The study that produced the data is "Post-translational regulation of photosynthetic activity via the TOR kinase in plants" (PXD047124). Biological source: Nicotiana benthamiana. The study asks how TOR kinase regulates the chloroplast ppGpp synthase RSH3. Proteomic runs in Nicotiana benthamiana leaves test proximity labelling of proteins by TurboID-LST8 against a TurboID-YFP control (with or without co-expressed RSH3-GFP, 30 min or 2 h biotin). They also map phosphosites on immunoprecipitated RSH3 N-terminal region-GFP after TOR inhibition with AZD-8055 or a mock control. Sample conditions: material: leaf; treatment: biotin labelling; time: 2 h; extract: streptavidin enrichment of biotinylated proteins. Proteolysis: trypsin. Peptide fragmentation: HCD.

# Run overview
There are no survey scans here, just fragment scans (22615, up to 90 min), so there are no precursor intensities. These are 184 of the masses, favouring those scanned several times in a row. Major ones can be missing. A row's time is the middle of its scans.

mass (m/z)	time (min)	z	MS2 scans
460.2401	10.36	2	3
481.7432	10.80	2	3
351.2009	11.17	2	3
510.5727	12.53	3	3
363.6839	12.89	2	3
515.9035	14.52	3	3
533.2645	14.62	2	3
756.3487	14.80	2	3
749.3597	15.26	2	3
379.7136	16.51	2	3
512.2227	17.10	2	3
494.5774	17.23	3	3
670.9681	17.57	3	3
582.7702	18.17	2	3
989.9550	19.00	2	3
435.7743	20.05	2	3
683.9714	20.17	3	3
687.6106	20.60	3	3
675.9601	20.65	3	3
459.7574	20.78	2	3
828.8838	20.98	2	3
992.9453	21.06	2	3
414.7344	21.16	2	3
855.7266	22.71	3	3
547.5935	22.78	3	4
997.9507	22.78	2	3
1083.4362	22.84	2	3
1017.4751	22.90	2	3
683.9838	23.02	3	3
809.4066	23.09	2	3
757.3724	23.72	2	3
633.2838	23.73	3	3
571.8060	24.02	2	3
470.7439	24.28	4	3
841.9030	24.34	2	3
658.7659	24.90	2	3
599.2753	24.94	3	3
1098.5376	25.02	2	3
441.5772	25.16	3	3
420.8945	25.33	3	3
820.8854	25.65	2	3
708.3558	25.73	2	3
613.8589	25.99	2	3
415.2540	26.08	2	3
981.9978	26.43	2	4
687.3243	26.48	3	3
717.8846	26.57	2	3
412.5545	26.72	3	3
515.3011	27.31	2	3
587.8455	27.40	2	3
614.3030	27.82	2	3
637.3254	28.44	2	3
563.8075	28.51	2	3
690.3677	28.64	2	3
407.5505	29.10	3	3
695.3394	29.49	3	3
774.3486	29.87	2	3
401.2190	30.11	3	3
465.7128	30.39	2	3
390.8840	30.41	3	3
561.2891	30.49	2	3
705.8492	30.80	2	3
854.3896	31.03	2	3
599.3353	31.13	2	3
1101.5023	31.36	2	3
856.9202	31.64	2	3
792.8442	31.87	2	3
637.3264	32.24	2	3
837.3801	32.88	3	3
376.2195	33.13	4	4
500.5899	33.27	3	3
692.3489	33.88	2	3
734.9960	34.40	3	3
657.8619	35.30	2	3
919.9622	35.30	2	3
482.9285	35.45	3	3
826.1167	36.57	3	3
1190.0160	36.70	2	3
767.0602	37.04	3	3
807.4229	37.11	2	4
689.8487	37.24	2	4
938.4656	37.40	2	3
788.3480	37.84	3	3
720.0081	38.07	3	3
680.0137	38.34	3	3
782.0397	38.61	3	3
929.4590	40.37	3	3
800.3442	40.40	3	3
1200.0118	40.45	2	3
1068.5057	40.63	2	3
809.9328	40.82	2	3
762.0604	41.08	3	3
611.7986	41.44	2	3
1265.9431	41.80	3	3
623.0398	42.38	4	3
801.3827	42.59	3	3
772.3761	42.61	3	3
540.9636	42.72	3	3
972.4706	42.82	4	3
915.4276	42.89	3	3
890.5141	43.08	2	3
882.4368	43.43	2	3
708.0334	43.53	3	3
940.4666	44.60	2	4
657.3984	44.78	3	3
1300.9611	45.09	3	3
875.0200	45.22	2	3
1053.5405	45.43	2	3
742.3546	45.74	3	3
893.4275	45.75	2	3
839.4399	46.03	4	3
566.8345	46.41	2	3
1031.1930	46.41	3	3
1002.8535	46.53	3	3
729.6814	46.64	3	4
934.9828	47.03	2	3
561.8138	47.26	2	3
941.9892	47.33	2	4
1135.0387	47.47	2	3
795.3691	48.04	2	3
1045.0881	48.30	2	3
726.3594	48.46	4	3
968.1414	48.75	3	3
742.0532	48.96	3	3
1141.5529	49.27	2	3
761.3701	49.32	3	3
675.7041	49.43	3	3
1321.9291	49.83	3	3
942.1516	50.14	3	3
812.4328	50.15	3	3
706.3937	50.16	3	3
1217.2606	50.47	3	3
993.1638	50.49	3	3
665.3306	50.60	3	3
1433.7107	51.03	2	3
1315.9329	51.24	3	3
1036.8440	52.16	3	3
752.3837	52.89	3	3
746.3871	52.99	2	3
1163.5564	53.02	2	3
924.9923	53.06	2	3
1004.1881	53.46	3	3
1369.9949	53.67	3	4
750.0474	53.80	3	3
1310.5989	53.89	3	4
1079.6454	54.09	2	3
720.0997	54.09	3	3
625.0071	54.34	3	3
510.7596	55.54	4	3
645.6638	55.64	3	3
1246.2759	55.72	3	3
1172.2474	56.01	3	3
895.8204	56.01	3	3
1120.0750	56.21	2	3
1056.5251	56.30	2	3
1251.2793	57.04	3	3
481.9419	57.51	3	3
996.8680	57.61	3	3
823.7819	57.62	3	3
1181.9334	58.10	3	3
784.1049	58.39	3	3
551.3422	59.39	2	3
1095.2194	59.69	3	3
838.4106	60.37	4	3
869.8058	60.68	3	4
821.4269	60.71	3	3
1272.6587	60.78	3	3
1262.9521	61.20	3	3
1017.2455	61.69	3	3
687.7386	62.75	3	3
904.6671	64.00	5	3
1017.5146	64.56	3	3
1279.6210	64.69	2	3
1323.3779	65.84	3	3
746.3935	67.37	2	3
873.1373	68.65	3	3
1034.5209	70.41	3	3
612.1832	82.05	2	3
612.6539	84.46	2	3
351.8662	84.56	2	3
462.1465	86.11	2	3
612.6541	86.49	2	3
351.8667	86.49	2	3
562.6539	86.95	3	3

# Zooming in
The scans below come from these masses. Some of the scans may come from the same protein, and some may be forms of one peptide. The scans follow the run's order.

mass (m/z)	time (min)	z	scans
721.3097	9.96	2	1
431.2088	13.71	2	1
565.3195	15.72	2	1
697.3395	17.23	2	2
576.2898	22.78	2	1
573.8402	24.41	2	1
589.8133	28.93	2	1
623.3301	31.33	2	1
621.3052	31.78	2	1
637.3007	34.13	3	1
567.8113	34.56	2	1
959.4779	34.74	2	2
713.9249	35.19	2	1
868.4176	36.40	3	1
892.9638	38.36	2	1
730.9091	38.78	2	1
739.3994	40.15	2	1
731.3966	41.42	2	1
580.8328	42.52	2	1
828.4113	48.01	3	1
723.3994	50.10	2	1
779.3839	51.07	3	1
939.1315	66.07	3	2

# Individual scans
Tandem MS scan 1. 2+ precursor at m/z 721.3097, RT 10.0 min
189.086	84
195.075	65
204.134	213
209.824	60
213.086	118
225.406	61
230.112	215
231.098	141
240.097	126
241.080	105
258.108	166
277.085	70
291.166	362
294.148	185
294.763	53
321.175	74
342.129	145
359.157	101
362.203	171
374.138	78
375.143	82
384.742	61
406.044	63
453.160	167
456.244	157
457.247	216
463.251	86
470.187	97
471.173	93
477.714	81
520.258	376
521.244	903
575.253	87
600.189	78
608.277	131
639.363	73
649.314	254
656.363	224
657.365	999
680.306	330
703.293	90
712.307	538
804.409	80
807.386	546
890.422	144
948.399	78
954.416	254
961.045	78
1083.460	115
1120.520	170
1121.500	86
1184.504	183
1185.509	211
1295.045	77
Likeliest peptide: QETEM(ox)SAEGTASGK, probability 99%
Protein: a variant or close relative of Guanine nucleotide-binding protein subunit beta-like protein (LOC104227796, A0A1U7WMC0, Nicotiana sylvestris)
Peak identities:
| m/z | ion |
|---|---|
| 204.134 | y2 |
| 230.112 | a2 |
| 240.097 | b2-H2O |
| 241.080 | b2-NH3 |
| 258.108 | b2 |
| 291.166 | y3 |
| 342.129 | b3-NH3 |
| 359.157 | b3 |
| 362.203 | y4 |
| 463.251 | y5 |
| 470.187 | b4-H2O |
| 471.173 | b4-NH3 |
| 477.714 | y10++ |
| 649.314 | y7 |
| 712.307 | precursor-H2O++ |
| 807.386 | y9 |
| 890.422 | y10-CH4SO |
| 954.416 | y10 |
| 1083.460 | y11 |
| 1184.504 | y12 |
| 1185.509 | y12 isotope |

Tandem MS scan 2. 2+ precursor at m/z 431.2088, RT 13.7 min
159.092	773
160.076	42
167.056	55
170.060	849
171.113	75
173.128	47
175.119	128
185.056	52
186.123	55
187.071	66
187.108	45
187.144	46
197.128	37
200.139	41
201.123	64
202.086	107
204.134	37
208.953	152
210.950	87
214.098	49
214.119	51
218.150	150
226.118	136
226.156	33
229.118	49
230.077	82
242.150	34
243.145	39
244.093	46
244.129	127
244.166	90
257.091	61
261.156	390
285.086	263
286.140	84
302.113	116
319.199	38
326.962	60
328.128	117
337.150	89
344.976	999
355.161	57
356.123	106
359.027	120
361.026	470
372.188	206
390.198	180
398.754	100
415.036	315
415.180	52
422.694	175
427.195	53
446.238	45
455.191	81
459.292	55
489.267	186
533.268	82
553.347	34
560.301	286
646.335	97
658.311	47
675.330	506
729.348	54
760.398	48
Likeliest peptide: WDAVENK, probability 99%
Protein: Protein CURVATURE THYLAKOID 1A, chloroplastic (LOC104222951, A0A1U7VXT6, Nicotiana sylvestris)
Peak identities:
| m/z | ion |
|---|---|
| 159.092 | W immonium |
| 243.145 | y2-H2O |
| 244.129 | y2-NH3 |
| 261.156 | y2 |
| 286.140 | int(DAV) |
| 302.113 | b2 |
| 372.188 | y3-H2O |
| 390.198 | y3 |
| 415.180 | int(DAVE) |
| 422.694 | precursor-NH3++ |
| 489.267 | y4 |
| 560.301 | y5 |
| 675.330 | y6 |

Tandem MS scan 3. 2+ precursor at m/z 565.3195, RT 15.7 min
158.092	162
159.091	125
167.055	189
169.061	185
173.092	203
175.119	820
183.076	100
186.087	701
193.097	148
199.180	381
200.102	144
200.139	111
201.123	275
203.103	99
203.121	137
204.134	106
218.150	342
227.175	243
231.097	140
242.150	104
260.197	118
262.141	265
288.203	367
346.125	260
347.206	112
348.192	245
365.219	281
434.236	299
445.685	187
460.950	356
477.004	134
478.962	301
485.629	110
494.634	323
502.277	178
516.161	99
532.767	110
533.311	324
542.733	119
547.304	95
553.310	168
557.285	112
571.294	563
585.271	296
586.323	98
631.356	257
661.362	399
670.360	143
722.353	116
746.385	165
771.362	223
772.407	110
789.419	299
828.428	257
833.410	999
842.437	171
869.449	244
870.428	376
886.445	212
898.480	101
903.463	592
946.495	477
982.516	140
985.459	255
Likeliest peptide: LLNQQVSATR, probability 99%
Protein: Trafficking protein particle complex subunit 8 isoform X1 (LOC104240097, A0A1U7XQK8, Nicotiana sylvestris)
Peak identities:
| m/z | ion |
|---|---|
| 158.092 | y1-NH3 |
| 175.119 | y1 |
| 199.180 | a2 |
| 227.175 | b2 |
| 347.206 | y3 |
| 434.236 | y4 |
| 661.362 | y6 |
| 789.419 | y7 |
| 886.445 | y8-NH3 |
| 903.463 | y8 |
Apparently also in the isolation window: GQISDQLQSR, 2+, precursor 566.29. Ions: b2 186.087, y5 631.356, y7 833.410, b8 870.428, y8 946.495

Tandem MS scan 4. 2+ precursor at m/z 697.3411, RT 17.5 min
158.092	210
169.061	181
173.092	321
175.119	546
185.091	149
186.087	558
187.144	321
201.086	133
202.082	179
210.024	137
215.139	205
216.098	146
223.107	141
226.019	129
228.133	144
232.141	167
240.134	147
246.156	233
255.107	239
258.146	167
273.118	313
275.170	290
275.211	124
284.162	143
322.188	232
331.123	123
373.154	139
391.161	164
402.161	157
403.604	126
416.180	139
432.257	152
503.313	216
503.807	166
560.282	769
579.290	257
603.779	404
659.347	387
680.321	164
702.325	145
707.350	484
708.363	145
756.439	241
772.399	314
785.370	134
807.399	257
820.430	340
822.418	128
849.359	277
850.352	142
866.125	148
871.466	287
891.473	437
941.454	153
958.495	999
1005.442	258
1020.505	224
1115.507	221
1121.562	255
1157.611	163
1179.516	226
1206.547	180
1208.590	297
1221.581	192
Likeliest peptide: TASNEAIQM(ox)SIGR, probability 99%
Protein: Eukaryotic translation initiation factor isoform 4E (eIF(iso)4E, U6BM52, Nicotiana benthamiana)
Peak identities:
| m/z | ion |
|---|---|
| 158.092 | y1-NH3 |
| 173.092 | b2 |
| 175.119 | y1 |
| 232.141 | y2 |
| 240.134 | int(SIG-H2O) |
| 255.107 | int(ASN-H2O) |
| 258.146 | int(SIG) |
| 273.118 | int(ASN) |
| 331.123 | int(SNE) |
| 402.161 | int(ASNE) |
| 432.257 | y4 |
| 579.290 | y5 |
| 707.350 | y6 |
| 756.439 | y7-CH4SO |
| 820.430 | y7 |
| 891.473 | y8 |
| 1020.505 | y9 |
| 1221.581 | y11 |

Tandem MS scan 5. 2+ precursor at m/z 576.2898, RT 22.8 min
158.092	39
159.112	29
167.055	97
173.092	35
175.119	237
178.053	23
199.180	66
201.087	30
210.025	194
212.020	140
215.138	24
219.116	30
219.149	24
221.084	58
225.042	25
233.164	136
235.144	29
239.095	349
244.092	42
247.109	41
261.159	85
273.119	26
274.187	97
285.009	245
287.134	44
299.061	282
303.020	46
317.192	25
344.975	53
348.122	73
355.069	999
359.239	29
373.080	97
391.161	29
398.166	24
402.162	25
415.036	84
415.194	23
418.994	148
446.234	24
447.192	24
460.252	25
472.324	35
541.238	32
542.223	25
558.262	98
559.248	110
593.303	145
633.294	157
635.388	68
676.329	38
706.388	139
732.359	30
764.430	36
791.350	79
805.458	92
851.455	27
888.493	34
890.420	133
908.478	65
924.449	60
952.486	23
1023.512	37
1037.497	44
Likeliest peptide: GADGSEYIALR, probability 90%
Protein: 20 kDa chaperonin, chloroplastic (LOC107809711, A0A1S4BLU8, Nicotiana tabacum)
Peak identities:
| m/z | ion |
|---|---|
| 158.092 | y1-NH3 |
| 175.119 | y1 |
| 244.092 | b3 |
| 359.239 | y3 |
| 446.234 | y8-NH3++ |
| 472.324 | y4 |
| 635.388 | y5 |
| 764.430 | y6 |
| 851.455 | y7 |
| 908.478 | y8 |
| 1023.512 | y9 |

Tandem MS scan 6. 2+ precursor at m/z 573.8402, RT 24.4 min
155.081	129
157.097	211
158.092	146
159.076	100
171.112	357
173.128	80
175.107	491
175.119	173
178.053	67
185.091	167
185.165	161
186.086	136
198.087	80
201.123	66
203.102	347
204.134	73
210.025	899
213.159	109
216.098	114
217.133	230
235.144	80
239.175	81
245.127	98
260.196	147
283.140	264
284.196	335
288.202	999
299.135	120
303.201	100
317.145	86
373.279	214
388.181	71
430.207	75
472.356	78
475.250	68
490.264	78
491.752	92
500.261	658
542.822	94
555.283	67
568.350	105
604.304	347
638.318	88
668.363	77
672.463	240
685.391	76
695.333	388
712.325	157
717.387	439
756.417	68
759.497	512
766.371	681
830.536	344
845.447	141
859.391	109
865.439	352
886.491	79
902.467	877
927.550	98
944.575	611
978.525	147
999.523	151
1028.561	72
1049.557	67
Likeliest peptide: TTNASSLVLIK, probability 99%
Protein: Cinnamoyl-CoA reductase 2-like (LOC104231439, A0A1U7WZC0, Nicotiana sylvestris)
Peak identities:
| m/z | ion |
|---|---|
| 175.107 | a2 |
| 185.091 | b2-H2O |
| 203.102 | b2 |
| 260.196 | y2 |
| 299.135 | b3-H2O |
| 317.145 | b3 |
| 373.279 | y3 |
| 388.181 | b4 |
| 672.463 | y6 |
| 759.497 | y7 |
| 830.536 | y8 |
| 927.550 | y9-NH3 |
| 944.575 | y9 |

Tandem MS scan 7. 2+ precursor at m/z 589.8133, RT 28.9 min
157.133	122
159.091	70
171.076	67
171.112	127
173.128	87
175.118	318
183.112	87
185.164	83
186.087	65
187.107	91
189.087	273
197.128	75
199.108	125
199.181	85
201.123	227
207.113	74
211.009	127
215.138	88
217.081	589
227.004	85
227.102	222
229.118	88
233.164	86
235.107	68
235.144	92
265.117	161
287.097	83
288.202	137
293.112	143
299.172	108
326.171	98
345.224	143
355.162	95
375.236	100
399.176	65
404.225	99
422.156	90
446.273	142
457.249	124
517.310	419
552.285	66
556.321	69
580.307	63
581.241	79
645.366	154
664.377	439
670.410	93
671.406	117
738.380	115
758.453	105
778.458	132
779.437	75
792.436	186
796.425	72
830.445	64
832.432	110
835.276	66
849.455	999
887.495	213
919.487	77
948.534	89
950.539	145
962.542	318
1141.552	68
Likeliest peptide: SEIGQFAASIR, probability 99%
Protein: Large ribosomal subunit protein uL6c (LOC107760041, A0A1S3X1I5, Nicotiana tabacum)
Peak identities:
| m/z | ion |
|---|---|
| 171.112 | int(IG) |
| 173.128 | int(SI-CO) |
| 175.118 | y1 |
| 183.112 | int(SI-H2O) |
| 186.087 | int(GQ) |
| 189.087 | a2 |
| 201.123 | int(SI) |
| 217.081 | b2 |
| 288.202 | y2 |
| 299.172 | int(IGQ) |
| 375.236 | y3 |
| 446.273 | y4 |
| 517.310 | y5 |
| 664.377 | y6 |
| 792.436 | y7 |
| 832.432 | y8-NH3 |
| 849.455 | y8 |
| 962.542 | y9 |

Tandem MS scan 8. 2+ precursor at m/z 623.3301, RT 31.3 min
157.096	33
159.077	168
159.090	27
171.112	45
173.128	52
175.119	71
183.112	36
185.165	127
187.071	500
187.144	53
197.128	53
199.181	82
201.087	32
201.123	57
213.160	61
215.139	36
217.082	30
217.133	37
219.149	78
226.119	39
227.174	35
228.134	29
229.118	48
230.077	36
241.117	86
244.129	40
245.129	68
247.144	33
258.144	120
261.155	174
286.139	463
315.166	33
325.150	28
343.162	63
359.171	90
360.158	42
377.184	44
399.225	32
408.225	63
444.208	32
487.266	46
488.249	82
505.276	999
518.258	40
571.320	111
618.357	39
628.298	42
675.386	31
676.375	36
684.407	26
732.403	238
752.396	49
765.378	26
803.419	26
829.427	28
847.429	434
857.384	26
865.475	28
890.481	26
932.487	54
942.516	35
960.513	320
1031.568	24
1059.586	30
Likeliest peptide: DAVLDGGIPFNK, probability 99%
Protein: Catechol O-methyltransferase (OMT I-b, Q04065, Nicotiana tabacum)
Peak identities:
| m/z | ion |
|---|---|
| 159.077 | a2 |
| 171.112 | int(AV) |
| 185.165 | int(VL-CO) |
| 187.071 | b2 |
| 201.123 | int(LD-CO) |
| 213.160 | int(VL) |
| 217.133 | int(PF-CO) |
| 228.134 | int(GGI) |
| 229.118 | int(LD) |
| 230.077 | int(DGG) |
| 244.129 | y2-NH3 |
| 245.129 | int(PF) |
| 258.144 | a3 |
| 261.155 | y2 |
| 286.139 | b3 |
| 343.162 | int(LDGG) |
| 359.171 | int(PFN) |
| 399.225 | b4 |
| 408.225 | y3 |
| 487.266 | y4-H2O |
| 488.249 | y4-NH3 |
| 505.276 | y4 |
| 618.357 | y5 |
| 628.298 | b7 |
| 675.386 | y6 |
| 732.403 | y7 |
| 847.429 | y8 |
| 960.513 | y9 |
| 1059.586 | y10 |

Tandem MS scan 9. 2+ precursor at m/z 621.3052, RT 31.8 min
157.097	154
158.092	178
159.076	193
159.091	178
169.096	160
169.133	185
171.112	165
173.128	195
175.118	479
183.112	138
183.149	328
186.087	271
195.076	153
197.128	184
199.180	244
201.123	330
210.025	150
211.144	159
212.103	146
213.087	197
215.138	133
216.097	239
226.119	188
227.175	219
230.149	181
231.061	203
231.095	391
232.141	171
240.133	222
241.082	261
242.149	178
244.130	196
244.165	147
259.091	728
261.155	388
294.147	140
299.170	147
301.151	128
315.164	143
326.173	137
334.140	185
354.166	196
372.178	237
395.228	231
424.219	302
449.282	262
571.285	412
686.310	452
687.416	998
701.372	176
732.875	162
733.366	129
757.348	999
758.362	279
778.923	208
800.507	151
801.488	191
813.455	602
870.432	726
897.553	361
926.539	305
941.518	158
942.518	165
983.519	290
Likeliest peptide: EEILADFYNK, probability 99%
Protein: Puromycin-sensitive aminopeptidase (LOC104234223, A0A1U7X8T4, Nicotiana sylvestris)
Peak identities:
| m/z | ion |
|---|---|
| 231.095 | a2 |
| 241.082 | b2-H2O |
| 244.130 | y2-NH3 |
| 259.091 | b2 |
| 261.155 | y2 |
| 334.140 | int(ADF) |
| 354.166 | b3-H2O |
| 372.178 | b3 |
| 424.219 | y3 |
| 571.285 | y4 |
| 686.310 | y5 |
| 757.348 | y6 |
| 870.432 | y7 |
| 983.519 | y8 |

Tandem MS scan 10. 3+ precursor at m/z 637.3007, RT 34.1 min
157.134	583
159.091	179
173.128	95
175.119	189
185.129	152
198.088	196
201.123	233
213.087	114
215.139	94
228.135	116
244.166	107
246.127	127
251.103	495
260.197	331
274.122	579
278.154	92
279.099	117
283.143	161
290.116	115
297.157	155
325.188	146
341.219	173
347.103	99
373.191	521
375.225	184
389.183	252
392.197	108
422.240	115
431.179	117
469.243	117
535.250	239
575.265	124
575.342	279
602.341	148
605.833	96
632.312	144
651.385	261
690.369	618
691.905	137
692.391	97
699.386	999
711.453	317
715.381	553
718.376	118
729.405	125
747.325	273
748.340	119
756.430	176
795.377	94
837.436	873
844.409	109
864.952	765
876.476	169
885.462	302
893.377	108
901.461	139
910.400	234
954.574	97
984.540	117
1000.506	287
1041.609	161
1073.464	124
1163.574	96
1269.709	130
Likeliest peptide: DYKQPDYYFDTVDLK, probability 99%
Protein: Puromycin-sensitive aminopeptidase (LOC104234223, A0A1U7X8T4, Nicotiana sylvestris)
Peak identities:
| m/z | ion |
|---|---|
| 251.103 | a2 |
| 260.197 | y2 |
| 279.099 | b2 |
| 375.225 | y3 |
| 389.183 | b3-H2O |
| 431.179 | int(DTVD) |
| 469.243 | int(KQPD) |
| 535.250 | b4 |
| 575.342 | y5 |
| 632.312 | b5 |
| 690.369 | y6 |
| 747.325 | b6 |
| 837.436 | y7 |
| 893.377 | b7-NH3 |
| 910.400 | b7 |
| 1000.506 | y8 |
| 1073.464 | b8 |
| 1163.574 | y9 |

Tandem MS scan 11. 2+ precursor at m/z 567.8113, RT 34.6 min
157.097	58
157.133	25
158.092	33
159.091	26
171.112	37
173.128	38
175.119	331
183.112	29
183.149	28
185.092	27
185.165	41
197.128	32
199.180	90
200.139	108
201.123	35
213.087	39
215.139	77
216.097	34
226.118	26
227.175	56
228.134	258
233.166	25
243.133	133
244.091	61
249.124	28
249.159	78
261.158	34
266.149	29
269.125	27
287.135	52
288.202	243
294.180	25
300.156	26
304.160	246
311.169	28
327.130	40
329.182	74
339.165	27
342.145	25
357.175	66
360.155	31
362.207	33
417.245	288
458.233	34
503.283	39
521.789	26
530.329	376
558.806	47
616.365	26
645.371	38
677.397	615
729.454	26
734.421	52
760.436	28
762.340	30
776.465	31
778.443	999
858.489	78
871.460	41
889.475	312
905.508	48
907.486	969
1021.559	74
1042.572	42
Likeliest peptide: GGIETFLIER, probability 99%
Protein: Geranylgeranyl diphosphate reductase, chloroplastic (CHLP, Q9ZS34, Nicotiana tabacum)
Peak identities:
| m/z | ion |
|---|---|
| 158.092 | y1-NH3 |
| 171.112 | int(GI) |
| 175.119 | y1 |
| 199.180 | int(LI-CO) |
| 200.139 | a3 |
| 215.139 | int(IE-CO) |
| 227.175 | int(LI) |
| 228.134 | b3 |
| 233.166 | int(FL-CO) |
| 243.133 | int(IE) |
| 249.124 | int(TF) |
| 261.158 | int(FL) |
| 287.135 | y2-NH3 |
| 300.156 | int(GIE) |
| 304.160 | y2 |
| 329.182 | a4 |
| 339.165 | b4-H2O |
| 357.175 | b4 |
| 362.207 | int(TFL) |
| 417.245 | y3 |
| 503.283 | int(FLIE) |
| 530.329 | y4 |
| 558.806 | precursor-H2O++ |
| 677.397 | y5 |
| 760.436 | y6-H2O |
| 778.443 | y6 |
| 889.475 | y7-H2O |
| 907.486 | y7 |

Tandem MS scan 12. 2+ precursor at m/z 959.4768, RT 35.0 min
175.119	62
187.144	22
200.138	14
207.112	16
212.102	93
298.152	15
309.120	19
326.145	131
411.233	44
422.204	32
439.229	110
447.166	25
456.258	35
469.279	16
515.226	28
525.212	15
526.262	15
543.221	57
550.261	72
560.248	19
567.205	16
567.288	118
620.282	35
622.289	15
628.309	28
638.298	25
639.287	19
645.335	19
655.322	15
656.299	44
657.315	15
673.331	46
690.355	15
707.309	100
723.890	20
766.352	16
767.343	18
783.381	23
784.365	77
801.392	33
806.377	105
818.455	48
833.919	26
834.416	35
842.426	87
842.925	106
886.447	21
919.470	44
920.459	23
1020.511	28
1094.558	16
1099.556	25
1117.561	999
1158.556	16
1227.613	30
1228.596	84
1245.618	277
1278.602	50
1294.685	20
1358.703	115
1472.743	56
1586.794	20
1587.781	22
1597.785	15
Likeliest peptide: FSPNNLQPTIVSGSWDR, probability 65%; FSPNNIQPTIVSGSWDR, probability 30%
Protein: Guanine nucleotide-binding protein subunit beta-like protein (LOC104227796, A0A1U7WMC0, Nicotiana sylvestris)
Peak identities, assuming the first:
| m/z | ion |
|---|---|
| 175.119 | y1 |
| 207.112 | a2 |
| 212.102 | int(PN) |
| 326.145 | int(PNN) |
| 439.229 | int(PNNL) |
| 543.221 | b5-NH3 |
| 560.248 | b5 |
| 567.288 | int(PNNLQ) |
| 620.282 | y5 |
| 645.335 | a6 |
| 655.322 | b6-H2O |
| 656.299 | b6-NH3 |
| 673.331 | b6 |
| 707.309 | y6 |
| 783.381 | b7-H2O |
| 784.365 | b7-NH3 |
| 801.392 | b7 |
| 806.377 | y7 |
| 833.919 | y15-NH3++ |
| 834.416 | y15-NH3++ isotope |
| 842.426 | y15++ |
| 842.925 | y15++ isotope |
| 919.470 | y8 |
| 1020.511 | y9 |
| 1094.558 | b10-H2O |
| 1099.556 | y10-H2O |
| 1117.561 | y10 |
| 1227.613 | y11-H2O |
| 1228.596 | y11-NH3 |
| 1245.618 | y11 |
| 1358.703 | y12 |
| 1472.743 | y13 |
| 1586.794 | y14 |

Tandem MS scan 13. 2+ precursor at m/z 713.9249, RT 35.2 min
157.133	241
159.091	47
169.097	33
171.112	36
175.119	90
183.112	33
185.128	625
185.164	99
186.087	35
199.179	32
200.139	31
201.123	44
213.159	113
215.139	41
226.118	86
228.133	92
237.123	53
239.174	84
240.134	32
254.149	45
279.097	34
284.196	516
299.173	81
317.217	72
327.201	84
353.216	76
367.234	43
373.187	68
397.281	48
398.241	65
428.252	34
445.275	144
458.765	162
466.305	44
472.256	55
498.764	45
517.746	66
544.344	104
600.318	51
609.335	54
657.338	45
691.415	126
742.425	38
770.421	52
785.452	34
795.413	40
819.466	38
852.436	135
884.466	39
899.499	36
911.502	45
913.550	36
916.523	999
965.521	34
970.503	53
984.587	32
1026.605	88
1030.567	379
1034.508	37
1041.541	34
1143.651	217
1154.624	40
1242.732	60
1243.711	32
Likeliest peptide: ALVLNPQFVQGIK, probability 99%
Protein: Puromycin-sensitive aminopeptidase (LOC104234223, A0A1U7X8T4, Nicotiana sylvestris)
Peak identities:
| m/z | ion |
|---|---|
| 157.133 | a2 |
| 171.112 | int(GI) |
| 185.128 | b2 |
| 185.164 | int(LV-CO) |
| 186.087 | int(QG) |
| 200.139 | int(LN-CO) |
| 213.159 | int(LV) |
| 226.118 | int(PQ) |
| 228.133 | int(LN) |
| 284.196 | b3 |
| 299.173 | int(QGI) |
| 317.217 | y3 |
| 327.201 | int(VLN) |
| 373.187 | int(PQF) |
| 397.281 | b4 |
| 398.241 | int(VQGI) |
| 428.252 | y4-NH3 |
| 445.275 | y4 |
| 458.765 | y8++ |
| 472.256 | int(PQFV) |
| 544.344 | y5 |
| 657.338 | int(PQFVQG) |
| 691.415 | y6 |
| 819.466 | y7 |
| 899.499 | y8-NH3 |
| 916.523 | y8 |
| 1030.567 | y9 |
| 1143.651 | y10 |

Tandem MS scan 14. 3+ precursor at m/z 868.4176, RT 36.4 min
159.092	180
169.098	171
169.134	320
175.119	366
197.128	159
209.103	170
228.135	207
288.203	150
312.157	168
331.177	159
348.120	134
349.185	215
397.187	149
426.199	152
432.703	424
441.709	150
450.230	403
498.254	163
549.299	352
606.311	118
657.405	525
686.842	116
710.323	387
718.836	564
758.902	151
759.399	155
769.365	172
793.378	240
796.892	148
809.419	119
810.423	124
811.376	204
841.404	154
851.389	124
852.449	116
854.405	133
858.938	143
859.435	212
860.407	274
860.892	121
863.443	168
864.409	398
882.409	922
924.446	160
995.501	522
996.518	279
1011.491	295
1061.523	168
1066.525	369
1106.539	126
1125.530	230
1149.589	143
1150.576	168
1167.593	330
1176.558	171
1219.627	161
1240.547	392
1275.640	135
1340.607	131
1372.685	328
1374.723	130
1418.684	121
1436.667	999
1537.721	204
Likeliest peptide: AHTDWVTAIATPVDNSDM(ox)IVTSSR, probability 99%
Protein: Guanine nucleotide-binding protein subunit beta-like protein (LOC104227796, A0A1U7WMC0, Nicotiana sylvestris)
Peak identities:
| m/z | ion |
|---|---|
| 159.092 | W immonium |
| 169.134 | int(PV-CO) |
| 175.119 | y1 |
| 197.128 | int(PV) |
| 209.103 | b2 |
| 312.157 | int(PVD) |
| 331.177 | y3-H2O |
| 349.185 | y3 |
| 397.187 | b7-H2O++ |
| 426.199 | int(PVDN) |
| 432.703 | b8-H2O++ |
| 441.709 | b8++ |
| 450.230 | y4 |
| 498.254 | b9++ |
| 549.299 | y5 |
| 686.842 | y13-CH4SO++ |
| 710.323 | b6 |
| 718.836 | y13++ |
| 769.365 | y14++ |
| 796.892 | b15++ |
| 809.419 | y7 |
| 810.423 | y7 isotope |
| 811.376 | b7 |
| 864.409 | b8-H2O |
| 882.409 | b8 |
| 924.446 | y8 |
| 995.501 | b9 |
| 1011.491 | y9 |
| 1061.523 | y10-CH4SO |
| 1066.525 | b10 |
| 1125.530 | y10 |
| 1149.589 | b11-H2O |
| 1167.593 | b11 |
| 1176.558 | y11-CH4SO |
| 1240.547 | y11 |
| 1436.667 | y13 |
| 1537.721 | y14 |

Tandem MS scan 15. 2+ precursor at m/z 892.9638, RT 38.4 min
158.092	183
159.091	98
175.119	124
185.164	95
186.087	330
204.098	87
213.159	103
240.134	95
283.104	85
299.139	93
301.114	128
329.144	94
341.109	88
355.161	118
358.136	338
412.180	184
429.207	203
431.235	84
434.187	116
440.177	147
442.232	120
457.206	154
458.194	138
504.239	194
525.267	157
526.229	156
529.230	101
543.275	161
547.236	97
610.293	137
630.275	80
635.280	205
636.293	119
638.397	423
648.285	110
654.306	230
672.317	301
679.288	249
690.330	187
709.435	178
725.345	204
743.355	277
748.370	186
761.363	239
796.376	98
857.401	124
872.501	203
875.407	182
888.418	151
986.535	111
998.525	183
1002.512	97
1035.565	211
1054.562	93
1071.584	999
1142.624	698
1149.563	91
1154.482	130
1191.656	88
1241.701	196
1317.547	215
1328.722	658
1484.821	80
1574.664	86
Likeliest peptide: NADGVSVAPLLLMNQDK, probability 99%
Protein: Catechol O-methyltransferase (OMT I-b, Q04065, Nicotiana tabacum)
Peak identities:
| m/z | ion |
|---|---|
| 158.092 | a2 |
| 186.087 | b2 |
| 283.104 | b3-H2O |
| 301.114 | b3 |
| 341.109 | b4-NH3 |
| 358.136 | b4 |
| 429.207 | a5 |
| 440.177 | b5-NH3 |
| 457.206 | b5 |
| 504.239 | y4 |
| 526.229 | b6-H2O |
| 635.280 | y5 |
| 748.370 | y6 |
| 1054.562 | y9-NH3 |
| 1071.584 | y9 |
| 1142.624 | y10 |
| 1241.701 | y11 |
| 1328.722 | y12 |
| 1484.821 | y14 |

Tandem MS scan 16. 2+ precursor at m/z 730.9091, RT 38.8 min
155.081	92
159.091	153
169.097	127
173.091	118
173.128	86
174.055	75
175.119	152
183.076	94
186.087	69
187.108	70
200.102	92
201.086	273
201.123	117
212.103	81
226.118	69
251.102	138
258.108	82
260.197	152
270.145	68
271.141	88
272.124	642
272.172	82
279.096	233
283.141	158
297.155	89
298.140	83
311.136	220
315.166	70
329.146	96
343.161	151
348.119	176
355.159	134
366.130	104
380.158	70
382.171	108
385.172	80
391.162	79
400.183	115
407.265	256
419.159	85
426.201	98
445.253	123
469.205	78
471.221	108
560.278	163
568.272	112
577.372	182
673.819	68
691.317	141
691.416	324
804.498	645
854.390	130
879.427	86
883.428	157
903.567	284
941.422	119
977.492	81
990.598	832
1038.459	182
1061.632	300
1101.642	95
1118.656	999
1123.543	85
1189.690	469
Likeliest peptide: AAEAGASVLNGLFLK, probability 99%
Protein: Geranylgeranyl diphosphate reductase, chloroplastic (CHLP, Q9ZS34, Nicotiana tabacum)
Peak identities:
| m/z | ion |
|---|---|
| 169.097 | int(SV-H2O) |
| 173.091 | int(AE-CO) |
| 183.076 | int(AE-H2O) |
| 187.108 | int(SV) |
| 200.102 | int(AGA) |
| 201.086 | int(AE) |
| 258.108 | int(EAG) |
| 260.197 | y2 |
| 272.124 | b3 |
| 315.166 | a4 |
| 329.146 | int(AEAG) |
| 343.161 | b4 |
| 382.171 | b5-H2O |
| 400.183 | b5 |
| 407.265 | y3 |
| 471.221 | b6 |
| 577.372 | y5 |
| 691.416 | y6 |
| 804.498 | y7 |
| 903.567 | y8 |
| 990.598 | y9 |
| 1061.632 | y10 |
| 1118.656 | y11 |
| 1189.690 | y12 |

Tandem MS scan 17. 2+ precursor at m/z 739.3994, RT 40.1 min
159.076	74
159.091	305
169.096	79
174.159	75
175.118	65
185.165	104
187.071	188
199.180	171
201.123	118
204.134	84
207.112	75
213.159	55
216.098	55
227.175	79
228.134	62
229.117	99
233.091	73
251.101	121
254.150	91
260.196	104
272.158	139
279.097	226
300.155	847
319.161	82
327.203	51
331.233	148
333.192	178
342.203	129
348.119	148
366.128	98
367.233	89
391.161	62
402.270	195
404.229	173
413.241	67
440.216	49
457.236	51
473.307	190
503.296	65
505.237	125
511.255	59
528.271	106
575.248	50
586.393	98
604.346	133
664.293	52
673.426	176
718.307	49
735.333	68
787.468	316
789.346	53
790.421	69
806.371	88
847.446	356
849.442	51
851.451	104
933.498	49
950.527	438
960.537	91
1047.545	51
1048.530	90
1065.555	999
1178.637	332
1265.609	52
Likeliest peptide: ADLLDYNSLAAAIK, probability 99%
Protein: Cinnamoyl-CoA reductase 2-like (LOC104231439, A0A1U7WZC0, Nicotiana sylvestris)
Peak identities:
| m/z | ion |
|---|---|
| 159.076 | a2 |
| 187.071 | b2 |
| 199.180 | int(LL-CO) |
| 201.123 | int(SL) |
| 227.175 | int(LL) |
| 229.117 | int(DL) |
| 251.101 | int(DY-CO) |
| 260.196 | y2 |
| 272.158 | a3 |
| 279.097 | int(DY) |
| 300.155 | b3 |
| 327.203 | int(LAAA) |
| 331.233 | y3 |
| 342.203 | int(DLL) |
| 402.270 | y4 |
| 413.241 | b4 |
| 473.307 | y5 |
| 528.271 | b5 |
| 586.393 | y6 |
| 673.426 | y7 |
| 787.468 | y8 |
| 933.498 | y9-NH3 |
| 950.527 | y9 |
| 1047.545 | y10-H2O |
| 1048.530 | y10-NH3 |
| 1065.555 | y10 |
| 1178.637 | y11 |

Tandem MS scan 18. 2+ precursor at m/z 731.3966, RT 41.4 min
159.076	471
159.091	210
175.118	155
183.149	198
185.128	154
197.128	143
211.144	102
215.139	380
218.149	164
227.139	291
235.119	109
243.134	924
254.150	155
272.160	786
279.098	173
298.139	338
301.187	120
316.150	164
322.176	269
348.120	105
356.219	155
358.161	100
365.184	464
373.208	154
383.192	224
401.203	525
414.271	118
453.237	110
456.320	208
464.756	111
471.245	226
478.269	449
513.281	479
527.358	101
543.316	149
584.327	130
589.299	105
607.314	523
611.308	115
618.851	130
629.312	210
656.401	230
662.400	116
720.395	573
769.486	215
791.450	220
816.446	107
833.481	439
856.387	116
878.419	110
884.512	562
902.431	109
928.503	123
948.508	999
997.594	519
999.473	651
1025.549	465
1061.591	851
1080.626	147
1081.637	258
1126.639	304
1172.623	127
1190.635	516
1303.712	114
Likeliest peptide: SALELDLLELM(ox)AK, probability 99%
Protein: Catechol O-methyltransferase (OMT I-b, Q04065, Nicotiana tabacum)
Peak identities:
| m/z | ion |
|---|---|
| 159.076 | b2 |
| 185.128 | int(AL) |
| 215.139 | int(LE-CO) |
| 218.149 | y2 |
| 243.134 | int(LE) |
| 254.150 | b3-H2O |
| 272.160 | b3 |
| 301.187 | y3-CH4SO |
| 356.219 | int(LEL) |
| 358.161 | int(ELD) |
| 365.184 | y3 |
| 373.208 | a4 |
| 383.192 | b4-H2O |
| 401.203 | b4 |
| 414.271 | y4-CH4SO |
| 471.245 | int(LELD) |
| 478.269 | y4 |
| 543.316 | y5-CH4SO |
| 589.299 | y5-H2O |
| 607.314 | y5 |
| 611.308 | b6-H2O |
| 629.312 | b6 |
| 656.401 | y6-CH4SO |
| 720.395 | y6 |
| 769.486 | y7-CH4SO |
| 816.446 | y7-NH3 |
| 833.481 | y7 |
| 884.512 | y8-CH4SO |
| 948.508 | y8 |
| 997.594 | y9-CH4SO |
| 1061.591 | y9 |
| 1126.639 | y10-CH4SO |
| 1172.623 | y10-H2O |
| 1190.635 | y10 |
| 1303.712 | y11 |

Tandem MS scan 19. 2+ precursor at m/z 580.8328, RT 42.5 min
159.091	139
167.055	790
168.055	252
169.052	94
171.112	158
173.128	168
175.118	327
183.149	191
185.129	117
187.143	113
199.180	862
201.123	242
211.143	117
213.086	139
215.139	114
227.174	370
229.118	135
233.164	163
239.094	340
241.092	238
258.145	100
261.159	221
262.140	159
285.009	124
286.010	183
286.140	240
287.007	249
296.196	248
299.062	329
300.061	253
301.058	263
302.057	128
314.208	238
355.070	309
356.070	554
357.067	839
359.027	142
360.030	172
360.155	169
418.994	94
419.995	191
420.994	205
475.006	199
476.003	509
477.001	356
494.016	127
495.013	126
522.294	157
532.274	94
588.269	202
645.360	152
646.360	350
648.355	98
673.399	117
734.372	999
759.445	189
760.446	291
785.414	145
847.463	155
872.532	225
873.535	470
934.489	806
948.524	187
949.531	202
Likeliest peptide: LLSLPDFLDK, probability 99%
Protein: ATPase ASNA1 homolog (LOC104238025, A0A1U7XLU8, Nicotiana sylvestris)
Peak identities:
| m/z | ion |
|---|---|
| 199.180 | a2 |
| 227.174 | b2 |
| 262.140 | y2 |
| 296.196 | b3-H2O |
| 314.208 | b3 |
| 360.155 | int(PDF) |
| 522.294 | y4 |
| 588.269 | int(PDFLD) |
| 734.372 | y6 |
| 847.463 | y7 |
| 934.489 | y8 |

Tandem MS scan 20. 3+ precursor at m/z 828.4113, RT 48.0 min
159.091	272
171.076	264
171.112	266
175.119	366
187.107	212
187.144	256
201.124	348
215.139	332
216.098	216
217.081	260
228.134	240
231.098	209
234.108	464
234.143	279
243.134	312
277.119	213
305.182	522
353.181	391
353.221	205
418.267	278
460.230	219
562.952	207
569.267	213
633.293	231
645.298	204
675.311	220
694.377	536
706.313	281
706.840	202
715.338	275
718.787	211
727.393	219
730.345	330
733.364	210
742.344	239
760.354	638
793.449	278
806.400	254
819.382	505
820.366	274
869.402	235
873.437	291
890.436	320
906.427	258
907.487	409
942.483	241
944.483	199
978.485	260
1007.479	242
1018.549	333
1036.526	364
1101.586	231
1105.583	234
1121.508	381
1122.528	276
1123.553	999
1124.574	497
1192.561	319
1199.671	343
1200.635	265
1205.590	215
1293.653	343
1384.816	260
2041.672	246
Likeliest peptide: EQLEM(ox)ILSTEGLSENVFEIASK, probability 98%
Protein: Puromycin-sensitive aminopeptidase (LOC104234223, A0A1U7X8T4, Nicotiana sylvestris)
Peak identities:
| m/z | ion |
|---|---|
| 201.124 | y4-NH3++ |
| 234.143 | y2 |
| 305.182 | y3 |
| 353.181 | b3-H2O |
| 418.267 | y4 |
| 694.377 | y6 |
| 742.344 | b6-H2O |
| 760.354 | b6 |
| 793.449 | y7 |
| 873.437 | b7 |
| 907.487 | y8 |
| 1036.526 | y9 |
| 1123.553 | y10 |
| 1293.653 | y12 |

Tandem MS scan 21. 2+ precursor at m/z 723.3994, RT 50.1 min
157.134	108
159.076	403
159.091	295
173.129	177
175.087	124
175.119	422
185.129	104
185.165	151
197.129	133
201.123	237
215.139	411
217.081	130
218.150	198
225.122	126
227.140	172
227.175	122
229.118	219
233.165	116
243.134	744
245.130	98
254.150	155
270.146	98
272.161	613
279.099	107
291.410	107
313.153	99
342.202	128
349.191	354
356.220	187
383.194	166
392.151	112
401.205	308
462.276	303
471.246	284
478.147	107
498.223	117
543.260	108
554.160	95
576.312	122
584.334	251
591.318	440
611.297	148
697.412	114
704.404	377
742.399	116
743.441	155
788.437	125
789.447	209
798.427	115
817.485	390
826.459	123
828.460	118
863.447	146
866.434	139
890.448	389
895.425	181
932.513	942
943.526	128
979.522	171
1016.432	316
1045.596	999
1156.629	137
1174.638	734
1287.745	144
Relative to scan 18, this peptide measures about 15.99 Da lighter. Shared peaks include scan 18's b2, b3, b4 and y2. Shifted by that mass: that scan's y3 to 349.191, y4 to 462.276, y5 to 591.318, y6 to 704.404, y7 to 817.485.
Likeliest peptide: SALELDLLELMAK, probability 99%
Protein: Catechol O-methyltransferase (OMT I-b, Q04065, Nicotiana tabacum)
Peak identities:
| m/z | ion |
|---|---|
| 157.134 | int(AL-CO) |
| 159.076 | b2 |
| 185.129 | int(AL) |
| 201.123 | y2-NH3 |
| 215.139 | int(LE-CO) |
| 218.150 | y2 |
| 225.122 | int(LE-H2O) |
| 227.175 | int(LL) |
| 229.118 | int(LD) |
| 243.134 | int(LE) |
| 245.130 | int(LM) |
| 254.150 | b3-H2O |
| 272.161 | b3 |
| 342.202 | int(LDL) |
| 349.191 | y3 |
| 356.220 | int(LEL) |
| 383.194 | b4-H2O |
| 401.205 | b4 |
| 462.276 | y4 |
| 471.246 | int(LELD) |
| 591.318 | y5 |
| 704.404 | y6 |
| 742.399 | b7 |
| 817.485 | y7 |
| 932.513 | y8 |
| 1045.596 | y9 |
| 1156.629 | y10-H2O |
| 1174.638 | y10 |

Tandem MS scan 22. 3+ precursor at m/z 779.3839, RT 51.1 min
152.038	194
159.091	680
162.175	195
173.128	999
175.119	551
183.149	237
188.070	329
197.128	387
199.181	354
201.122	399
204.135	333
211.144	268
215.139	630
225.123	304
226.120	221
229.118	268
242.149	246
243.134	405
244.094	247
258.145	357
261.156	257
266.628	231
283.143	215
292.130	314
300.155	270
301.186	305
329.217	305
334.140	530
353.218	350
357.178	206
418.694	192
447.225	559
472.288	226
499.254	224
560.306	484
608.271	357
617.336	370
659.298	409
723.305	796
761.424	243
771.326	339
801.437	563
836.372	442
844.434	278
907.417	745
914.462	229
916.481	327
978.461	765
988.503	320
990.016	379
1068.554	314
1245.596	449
Likeliest peptide: FADLIIENAEEIAALDSMDAGK, probability 85%; something else, probability 15%
Peak identities:
| m/z | ion |
|---|---|
| 204.135 | y2 |
| 244.094 | int(DAG) |
| 258.145 | y3-NH3 |
| 300.155 | int(ADL) |
| 334.140 | b3 |
| 357.178 | int(IEN) |
| 418.694 | y8++ |
| 447.225 | b4 |
| 560.306 | b5 |
| 608.271 | y6 |
| 723.305 | y7 |
| 836.372 | y8 |
| 907.417 | y9 |
| 916.481 | b8 |
| 978.461 | y10 |
| 1245.596 | b11 |

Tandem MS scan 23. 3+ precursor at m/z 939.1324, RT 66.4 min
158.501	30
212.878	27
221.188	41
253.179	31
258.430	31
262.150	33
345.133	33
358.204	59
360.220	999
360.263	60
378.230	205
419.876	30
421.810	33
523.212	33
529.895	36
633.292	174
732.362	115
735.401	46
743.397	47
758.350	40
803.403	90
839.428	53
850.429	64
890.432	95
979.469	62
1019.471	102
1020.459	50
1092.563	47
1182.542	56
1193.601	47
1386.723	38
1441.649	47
Likeliest peptide: no confident match

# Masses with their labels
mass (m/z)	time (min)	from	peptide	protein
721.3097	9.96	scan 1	QETEM(ox)SAEGTASGK	a variant or close relative of Guanine nucleotide-binding protein subunit beta-like protein (A0A1U7WMC0)
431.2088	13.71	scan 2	WDAVENK	Protein CURVATURE THYLAKOID 1A, chloroplastic (A0A1U7VXT6)
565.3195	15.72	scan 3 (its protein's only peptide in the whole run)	LLNQQVSATR	Trafficking protein particle complex subunit 8 isoform X1 (A0A1U7XQK8) (rests on one peptide)
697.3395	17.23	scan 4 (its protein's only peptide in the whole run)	TASNEAIQM(ox)SIGR	eIF(iso)4E (rests on one peptide)
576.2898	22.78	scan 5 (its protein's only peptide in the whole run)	GADGSEYIALR	20 kDa chaperonin, chloroplastic (A0A1S4BLU8) (rests on one peptide)
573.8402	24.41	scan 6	TTNASSLVLIK	Cinnamoyl-CoA reductase 2-like (A0A1U7WZC0)
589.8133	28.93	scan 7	SEIGQFAASIR	Large ribosomal subunit protein uL6c (A0A1S3X1I5)
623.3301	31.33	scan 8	DAVLDGGIPFNK	OMT I-b
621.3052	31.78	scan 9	EEILADFYNK	Puromycin-sensitive aminopeptidase (A0A1U7X8T4)
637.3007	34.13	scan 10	DYKQPDYYFDTVDLK	Puromycin-sensitive aminopeptidase (A0A1U7X8T4)
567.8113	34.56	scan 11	GGIETFLIER	CHLP
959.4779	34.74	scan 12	FSPNNLQPTIVSGSWDR (I or L uncertain)	Guanine nucleotide-binding protein subunit beta-like protein (A0A1U7WMC0)
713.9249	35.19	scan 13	ALVLNPQFVQGIK	Puromycin-sensitive aminopeptidase (A0A1U7X8T4)
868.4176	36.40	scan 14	AHTDWVTAIATPVDNSDM(ox)IVTSSR	Guanine nucleotide-binding protein subunit beta-like protein (A0A1U7WMC0)
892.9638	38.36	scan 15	NADGVSVAPLLLMNQDK	OMT I-b
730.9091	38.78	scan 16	AAEAGASVLNGLFLK	CHLP
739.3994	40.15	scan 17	ADLLDYNSLAAAIK	Cinnamoyl-CoA reductase 2-like (A0A1U7WZC0)
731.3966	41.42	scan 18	SALELDLLELM(ox)AK	OMT I-b
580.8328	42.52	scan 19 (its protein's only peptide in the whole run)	LLSLPDFLDK	ATPase ASNA1 homolog (A0A1U7XLU8) (rests on one peptide)
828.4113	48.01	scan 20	EQLEM(ox)ILSTEGLSENVFEIASK	Puromycin-sensitive aminopeptidase (A0A1U7X8T4)
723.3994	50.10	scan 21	SALELDLLELMAK	OMT I-b
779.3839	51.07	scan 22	FADLIIENAEEIAALDSMDAGK	-
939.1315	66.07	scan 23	unassigned	-

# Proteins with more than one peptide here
- Scans 1, 12 and 14: 3 peptides of Guanine nucleotide-binding protein subunit beta-like protein (LOC104227796, A0A1U7WMC0, Nicotiana sylvestris) or of its close relatives.
- Scans 6 and 17: 2 peptides of Cinnamoyl-CoA reductase 2-like (LOC104231439, A0A1U7WZC0, Nicotiana sylvestris). These scans cover residues 64-77 and 201-211 of its 321 residues.
- Scans 8, 15, 18 and 21: 3 peptides of Catechol O-methyltransferase (OMT I-b, Q04065, Nicotiana tabacum). These scans cover residues 38-50, 118-134 and 145-156 of its 364 residues.
- Scans 9, 10, 13 and 20: 4 peptides of Puromycin-sensitive aminopeptidase (LOC104234223, A0A1U7X8T4, Nicotiana sylvestris). These scans cover residues 104-118, 697-709, 838-847 and 954-975 of its 979 residues.
- Scans 11 and 16: 2 peptides of Geranylgeranyl diphosphate reductase, chloroplastic (CHLP, Q9ZS34, Nicotiana tabacum). These scans cover residues 74-83 and 155-169 of its 464 residues.